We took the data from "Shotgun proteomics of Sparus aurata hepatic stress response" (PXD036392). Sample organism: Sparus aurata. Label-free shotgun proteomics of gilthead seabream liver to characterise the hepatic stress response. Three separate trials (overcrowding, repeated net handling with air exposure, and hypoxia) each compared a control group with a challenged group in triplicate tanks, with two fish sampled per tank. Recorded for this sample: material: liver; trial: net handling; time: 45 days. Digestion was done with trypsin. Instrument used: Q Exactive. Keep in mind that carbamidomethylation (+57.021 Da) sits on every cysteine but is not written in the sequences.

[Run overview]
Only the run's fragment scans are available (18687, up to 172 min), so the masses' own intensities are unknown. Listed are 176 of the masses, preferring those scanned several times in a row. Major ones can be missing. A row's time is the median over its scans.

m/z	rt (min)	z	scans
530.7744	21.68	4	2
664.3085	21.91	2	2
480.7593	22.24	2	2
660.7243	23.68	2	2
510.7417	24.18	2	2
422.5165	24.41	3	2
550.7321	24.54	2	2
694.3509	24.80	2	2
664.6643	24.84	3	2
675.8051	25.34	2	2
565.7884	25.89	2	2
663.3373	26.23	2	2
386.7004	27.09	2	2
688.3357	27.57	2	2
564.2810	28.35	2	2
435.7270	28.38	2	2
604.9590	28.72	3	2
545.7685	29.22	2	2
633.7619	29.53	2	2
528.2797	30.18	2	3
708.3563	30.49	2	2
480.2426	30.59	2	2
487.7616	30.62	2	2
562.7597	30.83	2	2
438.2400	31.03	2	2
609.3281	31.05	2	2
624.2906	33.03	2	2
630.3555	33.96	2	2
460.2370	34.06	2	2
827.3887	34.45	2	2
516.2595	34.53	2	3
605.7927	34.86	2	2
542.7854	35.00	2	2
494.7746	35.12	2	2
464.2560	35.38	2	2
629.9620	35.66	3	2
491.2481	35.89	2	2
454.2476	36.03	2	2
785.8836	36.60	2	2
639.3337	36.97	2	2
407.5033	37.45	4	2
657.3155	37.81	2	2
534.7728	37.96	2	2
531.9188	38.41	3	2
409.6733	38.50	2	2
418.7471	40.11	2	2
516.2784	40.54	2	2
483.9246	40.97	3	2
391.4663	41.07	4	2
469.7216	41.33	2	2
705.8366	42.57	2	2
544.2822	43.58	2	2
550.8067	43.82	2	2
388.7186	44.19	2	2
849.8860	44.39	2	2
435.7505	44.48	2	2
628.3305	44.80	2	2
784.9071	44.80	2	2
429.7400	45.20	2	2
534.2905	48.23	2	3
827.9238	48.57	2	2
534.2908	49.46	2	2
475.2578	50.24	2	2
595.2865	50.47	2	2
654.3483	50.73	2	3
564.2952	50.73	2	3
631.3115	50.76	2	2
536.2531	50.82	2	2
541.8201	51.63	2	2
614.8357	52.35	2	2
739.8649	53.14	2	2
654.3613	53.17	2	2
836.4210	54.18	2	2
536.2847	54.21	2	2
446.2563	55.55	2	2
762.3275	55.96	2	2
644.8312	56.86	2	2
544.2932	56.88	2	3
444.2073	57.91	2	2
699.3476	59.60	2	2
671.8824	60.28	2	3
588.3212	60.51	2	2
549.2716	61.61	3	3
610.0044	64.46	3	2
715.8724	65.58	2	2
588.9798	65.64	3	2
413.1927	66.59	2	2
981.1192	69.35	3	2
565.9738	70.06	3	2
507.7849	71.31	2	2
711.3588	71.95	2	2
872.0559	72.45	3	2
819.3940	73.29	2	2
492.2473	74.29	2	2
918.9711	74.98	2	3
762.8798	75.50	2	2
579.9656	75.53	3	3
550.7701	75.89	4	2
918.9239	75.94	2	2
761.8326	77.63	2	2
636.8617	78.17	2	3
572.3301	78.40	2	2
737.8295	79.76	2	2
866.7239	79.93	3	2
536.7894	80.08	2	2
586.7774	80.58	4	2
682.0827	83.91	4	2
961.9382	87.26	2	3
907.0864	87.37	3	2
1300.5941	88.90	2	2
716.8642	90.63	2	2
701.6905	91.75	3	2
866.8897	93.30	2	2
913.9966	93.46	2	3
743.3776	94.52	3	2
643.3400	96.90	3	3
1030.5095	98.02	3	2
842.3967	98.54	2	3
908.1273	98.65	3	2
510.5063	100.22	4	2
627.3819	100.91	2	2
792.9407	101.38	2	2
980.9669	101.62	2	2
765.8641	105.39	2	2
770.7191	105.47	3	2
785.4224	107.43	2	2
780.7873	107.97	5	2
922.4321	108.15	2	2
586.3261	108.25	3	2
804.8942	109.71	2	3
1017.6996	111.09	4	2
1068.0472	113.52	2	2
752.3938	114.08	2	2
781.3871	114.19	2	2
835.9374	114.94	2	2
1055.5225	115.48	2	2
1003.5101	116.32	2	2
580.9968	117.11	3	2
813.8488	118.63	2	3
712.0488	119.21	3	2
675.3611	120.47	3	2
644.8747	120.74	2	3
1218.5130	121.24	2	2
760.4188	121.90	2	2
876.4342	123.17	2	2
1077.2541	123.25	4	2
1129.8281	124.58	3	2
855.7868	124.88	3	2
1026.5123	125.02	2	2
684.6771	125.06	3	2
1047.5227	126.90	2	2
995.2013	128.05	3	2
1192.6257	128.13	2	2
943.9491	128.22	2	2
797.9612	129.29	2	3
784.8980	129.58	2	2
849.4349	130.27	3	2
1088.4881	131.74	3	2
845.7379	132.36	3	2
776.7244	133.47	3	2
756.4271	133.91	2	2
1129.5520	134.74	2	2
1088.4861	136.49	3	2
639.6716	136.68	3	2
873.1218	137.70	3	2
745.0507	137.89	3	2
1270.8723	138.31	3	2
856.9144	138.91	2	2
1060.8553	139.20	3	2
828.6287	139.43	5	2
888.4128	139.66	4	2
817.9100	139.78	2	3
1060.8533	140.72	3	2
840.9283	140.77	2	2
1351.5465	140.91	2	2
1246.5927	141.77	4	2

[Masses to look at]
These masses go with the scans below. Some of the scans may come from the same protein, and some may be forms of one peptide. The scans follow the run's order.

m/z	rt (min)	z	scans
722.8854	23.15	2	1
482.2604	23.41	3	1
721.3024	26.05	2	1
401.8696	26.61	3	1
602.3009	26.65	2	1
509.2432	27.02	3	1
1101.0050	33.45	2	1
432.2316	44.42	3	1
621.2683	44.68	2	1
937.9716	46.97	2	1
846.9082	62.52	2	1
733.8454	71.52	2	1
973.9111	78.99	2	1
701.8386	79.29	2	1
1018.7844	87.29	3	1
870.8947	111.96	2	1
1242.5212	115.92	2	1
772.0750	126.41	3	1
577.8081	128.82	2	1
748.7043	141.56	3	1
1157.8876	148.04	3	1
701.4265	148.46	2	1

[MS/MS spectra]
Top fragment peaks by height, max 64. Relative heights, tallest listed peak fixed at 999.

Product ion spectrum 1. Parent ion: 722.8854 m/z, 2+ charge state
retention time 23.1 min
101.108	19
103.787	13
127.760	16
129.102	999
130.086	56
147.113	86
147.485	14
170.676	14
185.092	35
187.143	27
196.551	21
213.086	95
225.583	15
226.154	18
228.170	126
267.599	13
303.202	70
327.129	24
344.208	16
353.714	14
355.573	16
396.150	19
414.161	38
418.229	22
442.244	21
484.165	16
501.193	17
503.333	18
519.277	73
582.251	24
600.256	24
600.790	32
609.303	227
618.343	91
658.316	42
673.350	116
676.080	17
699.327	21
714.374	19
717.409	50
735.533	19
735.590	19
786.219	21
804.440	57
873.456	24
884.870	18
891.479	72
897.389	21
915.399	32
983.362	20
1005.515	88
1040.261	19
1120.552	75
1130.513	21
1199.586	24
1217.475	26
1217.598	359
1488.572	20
Fragment assignments: y1 147.113; y3 303.202; y4 418.229; y5 519.277; y6 618.343; y7 717.409; y8 804.440; y9 891.479; y10 1005.515; y11 1120.552; y12 1217.598; y12^2 609.303; y13^2 673.350; b2 228.170; b12 1199.586; y1-H2O 129.102; y1-NH3 130.086; y12-NH3^2 600.790; parent-NH3^2 714.374; int. PD-CO 185.092; int. PD 213.086; int. KP 226.154; int. PDN 327.129; int. PDNS 414.161; int. PDNSS 501.193; immonium K 101.108
Match: VKPDNSSVVTDGVK
Match confidence: 99%
Next best: n/a
From: Electron transfer flavoprotein subunit beta (ETFB, A0A671Y1S7)

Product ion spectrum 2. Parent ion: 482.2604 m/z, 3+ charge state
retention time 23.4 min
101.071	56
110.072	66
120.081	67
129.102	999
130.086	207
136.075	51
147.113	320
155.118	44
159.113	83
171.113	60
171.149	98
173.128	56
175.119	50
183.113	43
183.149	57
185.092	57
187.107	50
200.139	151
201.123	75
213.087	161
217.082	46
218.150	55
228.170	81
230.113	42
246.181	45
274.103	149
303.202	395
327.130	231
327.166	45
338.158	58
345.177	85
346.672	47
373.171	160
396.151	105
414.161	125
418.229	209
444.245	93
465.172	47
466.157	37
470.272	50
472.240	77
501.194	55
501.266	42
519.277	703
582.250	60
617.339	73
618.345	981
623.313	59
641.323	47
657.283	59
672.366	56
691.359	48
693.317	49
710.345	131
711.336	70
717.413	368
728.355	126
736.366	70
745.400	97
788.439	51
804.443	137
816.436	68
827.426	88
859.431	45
Same neutral mass as scan 1, in a different charge state and at about the same time. Recurring here: that scan's b2, y1, y3, y4, y5, y6, y7 and y8.
Fragment assignments: y1 147.113; y2 246.181; y3 303.202; y4 418.229; y5 519.277; y6 618.345; y7 717.413; y8 804.443; b2 228.170; b6 641.323; b7 728.355; b8 827.426; y1-H2O 129.102; y1-NH3 130.086; y5-H2O 501.266; b6-H2O 623.313; b7-H2O 710.345; b7-NH3 711.336; int. SV-CO 159.113; int. VT-CO 173.128; int. VT-H2O 183.113; int. PD-CO 185.092; int. SV 187.107; int. VT 201.123; int. PD 213.087; int. TD 217.082; int. TDG 274.103; int. PDN 327.130; int. VTDG 373.171; int. PDNS 414.161; int. PDNSS 501.194
Match: VKPDNSSVVTDGVK
Match confidence: 99%
Next best: n/a
From: Electron transfer flavoprotein subunit beta (ETFB, A0A671Y1S7)

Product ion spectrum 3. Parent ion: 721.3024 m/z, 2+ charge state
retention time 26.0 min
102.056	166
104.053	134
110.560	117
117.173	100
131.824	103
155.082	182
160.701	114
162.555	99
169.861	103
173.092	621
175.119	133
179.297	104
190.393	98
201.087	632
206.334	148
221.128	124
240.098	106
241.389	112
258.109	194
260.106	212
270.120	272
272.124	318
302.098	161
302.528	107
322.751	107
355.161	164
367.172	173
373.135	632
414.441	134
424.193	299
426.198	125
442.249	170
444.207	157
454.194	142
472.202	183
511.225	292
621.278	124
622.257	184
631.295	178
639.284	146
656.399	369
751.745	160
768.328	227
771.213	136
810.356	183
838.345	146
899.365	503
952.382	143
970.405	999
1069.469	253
Fragment assignments: y2 270.120; y3 367.172; y4 424.193; y5 511.225; y6 639.284; y7 768.328; y8 899.365; y9 970.405; y10 1069.469; b2 201.087; b3 258.109; b4 373.135; b5 472.202; y6-H2O 621.278; y6-NH3 622.257; b3-H2O 240.098; b5-H2O 454.194; a2 173.092; a5 444.207; int. GP 155.082; int. GDV 272.124; int. EGD 302.098; immonium E 102.056; immonium M 104.053
Match: AEGDVAMEQSGPHN
Match confidence: 99%
Next best: n/a
From: Perilipin (plin3, A0A671XBN6)

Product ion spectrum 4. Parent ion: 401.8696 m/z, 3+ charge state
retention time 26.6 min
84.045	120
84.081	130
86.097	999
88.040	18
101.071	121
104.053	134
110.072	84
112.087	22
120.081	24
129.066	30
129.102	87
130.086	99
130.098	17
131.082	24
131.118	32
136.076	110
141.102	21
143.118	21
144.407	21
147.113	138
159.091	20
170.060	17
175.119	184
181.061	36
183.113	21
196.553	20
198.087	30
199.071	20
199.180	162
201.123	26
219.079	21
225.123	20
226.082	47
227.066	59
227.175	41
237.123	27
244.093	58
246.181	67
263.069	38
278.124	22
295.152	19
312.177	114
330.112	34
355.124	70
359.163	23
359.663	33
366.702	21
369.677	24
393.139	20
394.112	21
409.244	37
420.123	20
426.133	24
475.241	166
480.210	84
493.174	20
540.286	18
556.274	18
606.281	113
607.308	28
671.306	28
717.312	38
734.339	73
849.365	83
Fragment assignments: y1 175.119; y2 312.177; y3 475.241; y4 606.281; y5 734.339; y6 849.365; b2 227.175; y2-NH3 295.152; y5-NH3 717.312; y5-NH3^2 359.163; y7-H2O^2 480.210; a2 199.180; int. QD 244.093; immonium Q-NH3 84.045; immonium L/I 86.097; immonium D 88.040; immonium Q 101.071; immonium M 104.053; immonium H 110.072; immonium R-NH3 112.087; immonium Y 136.076
Match: IIQDQMYHR
Match confidence: 99%
Next best: n/a
From: Glycogen debranching enzyme (AGL, A0A671UB96)

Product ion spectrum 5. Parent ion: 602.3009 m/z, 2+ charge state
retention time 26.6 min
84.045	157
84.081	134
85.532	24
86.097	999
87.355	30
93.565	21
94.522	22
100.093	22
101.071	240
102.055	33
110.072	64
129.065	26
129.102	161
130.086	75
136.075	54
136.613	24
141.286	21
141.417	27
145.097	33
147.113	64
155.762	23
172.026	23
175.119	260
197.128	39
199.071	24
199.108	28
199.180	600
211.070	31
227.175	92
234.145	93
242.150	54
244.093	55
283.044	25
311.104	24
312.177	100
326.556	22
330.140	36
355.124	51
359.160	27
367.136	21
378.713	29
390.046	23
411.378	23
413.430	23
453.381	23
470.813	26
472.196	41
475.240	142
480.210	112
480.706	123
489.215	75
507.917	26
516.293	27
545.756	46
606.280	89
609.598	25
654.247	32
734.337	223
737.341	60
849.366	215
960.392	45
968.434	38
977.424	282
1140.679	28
Same neutral mass as scan 4, at another charge and at about the same time. Recurring here: that scan's b2, y1, y2, y3, y4, y5 and y6.
Fragment assignments: y1 175.119; y2 312.177; y3 475.240; y4 606.280; y5 734.337; y6 849.366; y7 977.424; y7^2 489.215; y8^2 545.756; b2 227.175; y5-NH3^2 359.160; y7-NH3 960.392; y7-H2O^2 480.210; y7-NH3^2 480.706; a2 199.180; int. IQ 242.150; int. QD 244.093; immonium Q-NH3 84.045; immonium L/I 86.097; immonium Q 101.071; immonium H 110.072; immonium Y 136.075
Match: IIQDQMYHR
Match confidence: 99%
Next best: n/a
From: Glycogen debranching enzyme (AGL, A0A671UB96)

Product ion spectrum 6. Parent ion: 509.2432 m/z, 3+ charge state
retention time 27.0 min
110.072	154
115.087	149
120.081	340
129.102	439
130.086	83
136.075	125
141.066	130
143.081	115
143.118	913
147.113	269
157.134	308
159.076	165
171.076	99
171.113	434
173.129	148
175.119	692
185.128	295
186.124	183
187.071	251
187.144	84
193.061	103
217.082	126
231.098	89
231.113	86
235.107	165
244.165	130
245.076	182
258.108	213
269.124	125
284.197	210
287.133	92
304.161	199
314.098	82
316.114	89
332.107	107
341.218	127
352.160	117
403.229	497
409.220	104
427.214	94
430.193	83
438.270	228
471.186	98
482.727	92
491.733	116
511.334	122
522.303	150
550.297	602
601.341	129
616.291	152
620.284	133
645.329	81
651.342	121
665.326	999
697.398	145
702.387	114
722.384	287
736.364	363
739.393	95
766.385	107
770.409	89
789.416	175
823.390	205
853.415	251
Fragment assignments: y1 175.119; y2 304.161; y3 403.229; y4 550.297; y5 665.326; y6 736.364; y7 823.390; b6 616.291; y2-NH3 287.133; a2 129.102; int. EDS-H2O 314.098; int. EDS 332.107; int. GKED 430.193; immonium F 120.081
Match: VGKEDSSSADFVER
Match confidence: 99%
Next best: n/a
From: Sorting nexin-1 (SNX1, A0A671VPE9)

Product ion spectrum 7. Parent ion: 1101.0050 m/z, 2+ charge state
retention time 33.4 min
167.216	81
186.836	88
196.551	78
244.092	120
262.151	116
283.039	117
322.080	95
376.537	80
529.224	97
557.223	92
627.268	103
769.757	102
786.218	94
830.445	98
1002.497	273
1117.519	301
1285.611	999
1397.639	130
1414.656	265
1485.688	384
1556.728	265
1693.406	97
Fragment assignments: y2 262.151; y7 830.445; y9 1002.497; y10 1117.519; y12 1285.611; y13 1414.656; y14 1485.688; y15 1556.728; y13-NH3 1397.639; b6-NH3 557.223; b7-H2O 627.268; int. NE 244.092
Match: TNETGAAAAEPAN(deam)GDQQNVVSR
Match confidence: 90%
Next best: n/a
From: Perilipin (plin3, A0A671XBN6)

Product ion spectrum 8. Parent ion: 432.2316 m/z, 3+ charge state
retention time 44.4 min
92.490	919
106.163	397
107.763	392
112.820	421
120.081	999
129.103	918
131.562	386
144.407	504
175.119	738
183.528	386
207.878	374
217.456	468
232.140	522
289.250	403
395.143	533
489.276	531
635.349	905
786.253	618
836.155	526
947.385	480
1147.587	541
Fragment assignments: no assignments
Match: no reliable match

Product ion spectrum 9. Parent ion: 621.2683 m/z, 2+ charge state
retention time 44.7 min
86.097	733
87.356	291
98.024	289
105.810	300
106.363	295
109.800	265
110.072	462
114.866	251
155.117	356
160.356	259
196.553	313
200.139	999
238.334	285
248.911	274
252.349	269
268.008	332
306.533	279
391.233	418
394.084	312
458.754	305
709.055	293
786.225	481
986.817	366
Fragment assignments: y3 391.233; a2 200.139; immonium L/I 86.097
Match: NISCCESPFK
Match confidence: 60%
Next best: n/a
From: inorganic diphosphatase (PPA2, A0A671X0U5), if the peptide is right

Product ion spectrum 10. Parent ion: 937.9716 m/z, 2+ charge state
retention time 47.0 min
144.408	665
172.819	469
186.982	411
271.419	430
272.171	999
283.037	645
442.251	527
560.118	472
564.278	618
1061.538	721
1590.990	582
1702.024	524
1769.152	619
Fragment assignments: y2 272.171; y4 564.278; y8 1061.538
Match: ISSGVNQQQQQLYEPR
Match confidence: 60%
Next best: n/a
From: E3 SUMO-protein ligase RanBP2 (RANBP2, A0A671X3V7), if the peptide is right

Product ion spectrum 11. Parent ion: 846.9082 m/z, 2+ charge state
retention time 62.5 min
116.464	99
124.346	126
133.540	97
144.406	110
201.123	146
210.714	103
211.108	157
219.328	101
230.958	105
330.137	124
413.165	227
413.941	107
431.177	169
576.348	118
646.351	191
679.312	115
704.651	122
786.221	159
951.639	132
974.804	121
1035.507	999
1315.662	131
Fragment assignments: y6 646.351; y9 1035.507; b4 431.177; b2-H2O 211.108; b4-H2O 413.165; a2 201.123
Match: EVSDVQPYEGETALR
Match confidence: 60%
Next best: n/a
From: F-actin-capping protein subunit alpha (capza1b, A0A671UUU3), if the peptide is right

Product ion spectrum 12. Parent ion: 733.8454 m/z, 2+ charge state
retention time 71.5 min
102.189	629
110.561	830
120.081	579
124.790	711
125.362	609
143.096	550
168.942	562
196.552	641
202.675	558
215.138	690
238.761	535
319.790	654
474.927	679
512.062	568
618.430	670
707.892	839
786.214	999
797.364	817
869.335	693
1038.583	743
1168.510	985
Fragment assignments: y6 797.364; y9 1168.510; immonium F 120.081
Match: GLQSFHDFSCIR
Match confidence: 60%
Next best: n/a
From: Metalloendopeptidase (LOC115586110, A0A671XG76), if the peptide is right

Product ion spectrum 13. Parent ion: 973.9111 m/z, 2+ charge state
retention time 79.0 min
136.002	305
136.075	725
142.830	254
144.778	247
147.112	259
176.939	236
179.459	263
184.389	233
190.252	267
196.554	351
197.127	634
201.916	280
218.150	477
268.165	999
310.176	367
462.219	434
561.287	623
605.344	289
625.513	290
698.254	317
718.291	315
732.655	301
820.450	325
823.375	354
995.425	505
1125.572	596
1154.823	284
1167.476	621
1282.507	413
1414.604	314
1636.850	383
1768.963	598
Fragment assignments: y1 147.112; y2 218.150; y4 462.219; y5 561.287; y7 823.375; y9 995.425; y11 1167.476; y12 1282.507; b2-H2O 197.127; b3-H2O 268.165; immonium Y 136.075
Match: LTAYDTDGDGDFDVEDAK
Match confidence: 90%
Next best: n/a
From: Un-named hu7910 (A0A671WG63)

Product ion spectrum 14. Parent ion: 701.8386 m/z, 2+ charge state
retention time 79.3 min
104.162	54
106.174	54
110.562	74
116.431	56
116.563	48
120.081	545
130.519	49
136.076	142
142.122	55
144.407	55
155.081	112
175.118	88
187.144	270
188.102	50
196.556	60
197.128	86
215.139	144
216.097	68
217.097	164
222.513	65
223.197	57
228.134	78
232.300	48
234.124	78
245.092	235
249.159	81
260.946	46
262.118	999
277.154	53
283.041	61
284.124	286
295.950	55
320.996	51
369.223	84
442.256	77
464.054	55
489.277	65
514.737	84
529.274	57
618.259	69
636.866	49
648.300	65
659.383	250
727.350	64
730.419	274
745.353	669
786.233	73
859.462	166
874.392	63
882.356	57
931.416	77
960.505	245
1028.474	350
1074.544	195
Fragment assignments: y6 648.300; y7 745.353; y8 874.392; y9 931.416; y10 1028.474; y10^2 514.737; b2 262.118; b5 529.274; b2-NH3 245.092; a2 234.124; int. PG 155.081; int. NL 228.134; int. PGE 284.124; immonium F 120.081
Match: FNLPGEPPESMGK
Match confidence: 99%
Next best: n/a
From: Rab GDP dissociation inhibitor (GDI2, A0A671WSN2)

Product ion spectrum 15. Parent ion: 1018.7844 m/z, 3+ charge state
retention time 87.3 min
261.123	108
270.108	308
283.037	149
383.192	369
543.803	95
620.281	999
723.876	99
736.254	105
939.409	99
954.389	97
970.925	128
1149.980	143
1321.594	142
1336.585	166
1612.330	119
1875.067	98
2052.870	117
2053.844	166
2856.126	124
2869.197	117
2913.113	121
Fragment assignments: y5 620.281; y20^2 1149.980; y23^2 1336.585; b4 383.192; int. PY 261.123; int. PGD 270.108
Match: LPGDPYLEDDVAYNSEAERNADPCTSR
Match confidence: 60%
Next best: n/a
From: Metalloendopeptidase (LOC115586110, A0A671XG76), if the peptide is right

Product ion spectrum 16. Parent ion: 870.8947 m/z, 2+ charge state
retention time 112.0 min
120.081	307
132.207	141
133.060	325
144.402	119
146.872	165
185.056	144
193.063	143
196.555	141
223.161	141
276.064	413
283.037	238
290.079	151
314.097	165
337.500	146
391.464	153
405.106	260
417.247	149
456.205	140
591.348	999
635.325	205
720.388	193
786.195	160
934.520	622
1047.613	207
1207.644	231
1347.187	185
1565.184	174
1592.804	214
Fragment assignments: y5 591.348; y6 720.388; y7^2 417.247; y8 934.520; y9 1047.613; y10 1207.644; b2 276.064; b3 405.106; int. CE 290.079; immonium F 120.081
Match: DCEECITLEPSFIK
Match confidence: 99%
Next best: n/a
From: Stress-induced-phosphoprotein 1 (STIP1, A0A671U2K8)

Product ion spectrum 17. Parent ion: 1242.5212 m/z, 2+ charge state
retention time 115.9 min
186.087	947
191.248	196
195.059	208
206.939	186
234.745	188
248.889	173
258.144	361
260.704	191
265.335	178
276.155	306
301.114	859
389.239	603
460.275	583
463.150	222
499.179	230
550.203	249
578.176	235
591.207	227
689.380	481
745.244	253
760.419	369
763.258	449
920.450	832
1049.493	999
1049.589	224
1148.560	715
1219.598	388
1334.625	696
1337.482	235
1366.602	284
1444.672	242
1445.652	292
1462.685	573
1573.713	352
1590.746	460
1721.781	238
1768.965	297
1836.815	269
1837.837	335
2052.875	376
Fragment assignments: y2 276.155; y3 389.239; y4 460.275; y6 689.380; y7 760.419; y8 920.450; y9 1049.493; y10 1148.560; y11 1219.598; y12 1334.625; y13 1462.685; y14 1590.746; y15 1721.781; y16 1836.815; y18 2052.875; b2 186.087; b3 301.114; b7 763.258; y2-H2O 258.144; y13-H2O 1444.672; y13-NH3 1445.652; y14-NH3 1573.713; b7-H2O 745.244; int. DMSE 463.150
Match: NADMSEDMQQDAVECATQALEK
Match confidence: 99%
Next best: n/a
From: Dynein light chain (dynll1, A0A671YLY3)

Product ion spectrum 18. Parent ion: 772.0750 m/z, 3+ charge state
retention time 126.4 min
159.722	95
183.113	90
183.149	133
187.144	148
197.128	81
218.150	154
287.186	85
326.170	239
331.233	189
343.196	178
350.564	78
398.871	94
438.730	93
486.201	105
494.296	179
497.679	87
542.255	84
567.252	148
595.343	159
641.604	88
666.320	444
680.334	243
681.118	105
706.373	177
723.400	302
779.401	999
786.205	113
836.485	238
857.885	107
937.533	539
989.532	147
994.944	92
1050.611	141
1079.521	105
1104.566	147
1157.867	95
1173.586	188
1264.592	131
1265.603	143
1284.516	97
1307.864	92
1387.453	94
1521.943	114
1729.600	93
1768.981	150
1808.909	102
Fragment assignments: y2 218.150; y3 331.233; y4 494.296; y5 595.343; y6 723.400; y7 836.485; y8 937.533; y9 1050.611; b6 567.252; b7 666.320; b8 779.401; b9^2 438.730; b10 989.532; b11 1104.566; b12 1264.592; y6-NH3 706.373; b13-H2O^2 680.334; int. PLD 326.170; int. TIQ 343.196; int. PLDC 486.201; b12 M+1 1265.603
Match: VGADSHVLPLDCITIQTYLAK
Match confidence: 99%
Next best: n/a
From: Glycogen debranching enzyme (AGL, A0A671UB96)

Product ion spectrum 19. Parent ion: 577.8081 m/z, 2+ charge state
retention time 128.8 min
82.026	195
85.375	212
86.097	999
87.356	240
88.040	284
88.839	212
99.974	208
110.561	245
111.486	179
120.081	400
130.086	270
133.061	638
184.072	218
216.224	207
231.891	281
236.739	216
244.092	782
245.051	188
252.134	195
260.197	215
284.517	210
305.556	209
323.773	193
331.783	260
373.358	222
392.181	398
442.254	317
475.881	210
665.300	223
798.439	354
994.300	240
Fragment assignments: y2 260.197; y6 798.439; b2 244.092; y1-NH3 130.086; a1 88.040; int. IYD 392.181; immonium L/I 86.097; immonium F 120.081
Match: DQIYDIFLK
Match confidence: 90%
Next best: n/a
From: RNA helicase (LOC115589498, A0A671XKQ0)

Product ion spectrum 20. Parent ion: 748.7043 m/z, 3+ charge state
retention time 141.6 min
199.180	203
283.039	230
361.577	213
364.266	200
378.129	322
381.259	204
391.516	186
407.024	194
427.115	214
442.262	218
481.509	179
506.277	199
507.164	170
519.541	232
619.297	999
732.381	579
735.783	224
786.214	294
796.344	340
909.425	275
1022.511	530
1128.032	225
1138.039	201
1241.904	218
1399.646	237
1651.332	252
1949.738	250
Fragment assignments: y5 619.297; y6 732.381; b7 796.344; b8 909.425; b9 1022.511; b12 1399.646; int. FDD 378.129
Match: LEVHDSDLLFDDLLGVCQR
Match confidence: 90%
Next best: n/a
From: Perforin 1 (perf1, B2RFS5)

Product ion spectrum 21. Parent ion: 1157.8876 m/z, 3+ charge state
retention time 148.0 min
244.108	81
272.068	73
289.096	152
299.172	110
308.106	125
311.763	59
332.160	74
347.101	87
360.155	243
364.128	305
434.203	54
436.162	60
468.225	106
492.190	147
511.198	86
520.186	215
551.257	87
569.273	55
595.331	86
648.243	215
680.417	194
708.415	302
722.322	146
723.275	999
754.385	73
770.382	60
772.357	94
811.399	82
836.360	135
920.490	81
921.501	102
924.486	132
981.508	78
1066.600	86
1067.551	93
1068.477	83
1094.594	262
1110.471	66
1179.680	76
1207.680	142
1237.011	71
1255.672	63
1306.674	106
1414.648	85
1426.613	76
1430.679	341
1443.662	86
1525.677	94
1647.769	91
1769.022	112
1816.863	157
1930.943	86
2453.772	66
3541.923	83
Fragment assignments: y3 364.128; y4 511.198; y6 723.275; y7 836.360; y12 1430.679; y16 1816.863; b3 299.172; b9 1068.477; y3-NH3 347.101; b4-NH3 468.225; b5-NH3 569.273; b7-CH4SO 770.382; b12-NH3 1426.613; b13-NH3 1525.677; int. PDF 360.155; int. FCQ 436.162; int. GWTM(ox) 492.190; int. PDFC 520.186; int. PNRLN 595.331; int. PDFCQ 648.243; int. PNRLNL 708.415
Match: QLGWTM(ox)TSFFNNVIGITDPNRLNLPDFCQG
Match confidence: 90%
Next best: n/a
From: Ependymin-2-like (LOC115590600, A0A671U347)

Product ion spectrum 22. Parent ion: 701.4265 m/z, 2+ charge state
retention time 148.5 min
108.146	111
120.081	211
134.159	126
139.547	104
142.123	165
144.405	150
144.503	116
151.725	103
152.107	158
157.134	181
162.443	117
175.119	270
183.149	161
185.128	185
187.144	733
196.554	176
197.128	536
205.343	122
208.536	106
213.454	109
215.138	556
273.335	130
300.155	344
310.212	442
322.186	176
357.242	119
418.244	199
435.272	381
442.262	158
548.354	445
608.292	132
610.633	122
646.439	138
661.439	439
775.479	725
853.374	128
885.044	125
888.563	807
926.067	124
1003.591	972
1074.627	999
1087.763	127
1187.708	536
Fragment assignments: y1 175.119; y2 322.186; y3 435.272; y4 548.354; y5 661.439; y6 775.479; y7 888.563; y8 1003.591; y9 1074.627; y10 1187.708; b2 215.138; y3-NH3 418.244; b2-H2O 197.128; b3-H2O 310.212; a2 187.144; int. LA-CO 157.134; int. LA 185.128; int. LAD 300.155; immonium F 120.081
Match: LTLADLNILLFR
Match confidence: 99%
Next best: n/a
From: Glycogen debranching enzyme (AGL, A0A671UB96)

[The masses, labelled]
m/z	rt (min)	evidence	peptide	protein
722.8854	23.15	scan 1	VKPDNSSVVTDGVK	ETFB
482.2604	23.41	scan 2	VKPDNSSVVTDGVK	ETFB
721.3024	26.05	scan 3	AEGDVAMEQSGPHN	plin3
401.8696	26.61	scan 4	IIQDQMYHR	AGL
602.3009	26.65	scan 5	IIQDQMYHR	AGL
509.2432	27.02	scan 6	VGKEDSSSADFVER	SNX1
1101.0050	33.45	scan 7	TNETGAAAAEPAN(deam)GDQQNVVSR	plin3
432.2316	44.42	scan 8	no label	-
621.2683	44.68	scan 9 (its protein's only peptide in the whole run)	NISCCESPFK (uncertain)	PPA2, if the peptide is right (rests on one peptide)
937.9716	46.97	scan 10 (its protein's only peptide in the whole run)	ISSGVNQQQQQLYEPR (uncertain)	RANBP2, if the peptide is right (rests on one peptide)
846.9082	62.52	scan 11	EVSDVQPYEGETALR (uncertain)	capza1b, if the peptide is right
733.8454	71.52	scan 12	GLQSFHDFSCIR (uncertain)	Metalloendopeptidase (A0A671XG76), if the peptide is right
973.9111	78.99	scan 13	LTAYDTDGDGDFDVEDAK	Un-named hu7910 (A0A671WG63)
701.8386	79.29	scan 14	FNLPGEPPESMGK	GDI2
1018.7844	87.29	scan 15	LPGDPYLEDDVAYNSEAERNADPCTSR (uncertain)	Metalloendopeptidase (A0A671XG76), if the peptide is right
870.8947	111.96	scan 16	DCEECITLEPSFIK	STIP1
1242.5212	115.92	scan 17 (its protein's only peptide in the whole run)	NADMSEDMQQDAVECATQALEK	dynll1 (rests on one peptide)
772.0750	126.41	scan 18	VGADSHVLPLDCITIQTYLAK	AGL
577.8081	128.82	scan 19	DQIYDIFLK	RNA helicase (A0A671XKQ0)
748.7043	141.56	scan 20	LEVHDSDLLFDDLLGVCQR	perf1
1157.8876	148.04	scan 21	QLGWTM(ox)TSFFNNVIGITDPNRLNLPDFCQG	Ependymin-2-like (A0A671U347)
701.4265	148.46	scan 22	LTLADLNILLFR	AGL

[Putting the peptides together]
- Scans 3 and 7: 2 peptides of Perilipin (plin3, A0A671XBN6). These scans cover residues 7-28 and 413-426 of its 426 residues.
- Scans 4, 5, 18 and 22: 3 peptides of Glycogen debranching enzyme (AGL, A0A671UB96). These scans cover residues 115-135, 336-344 and 900-911 of its 1536 residues.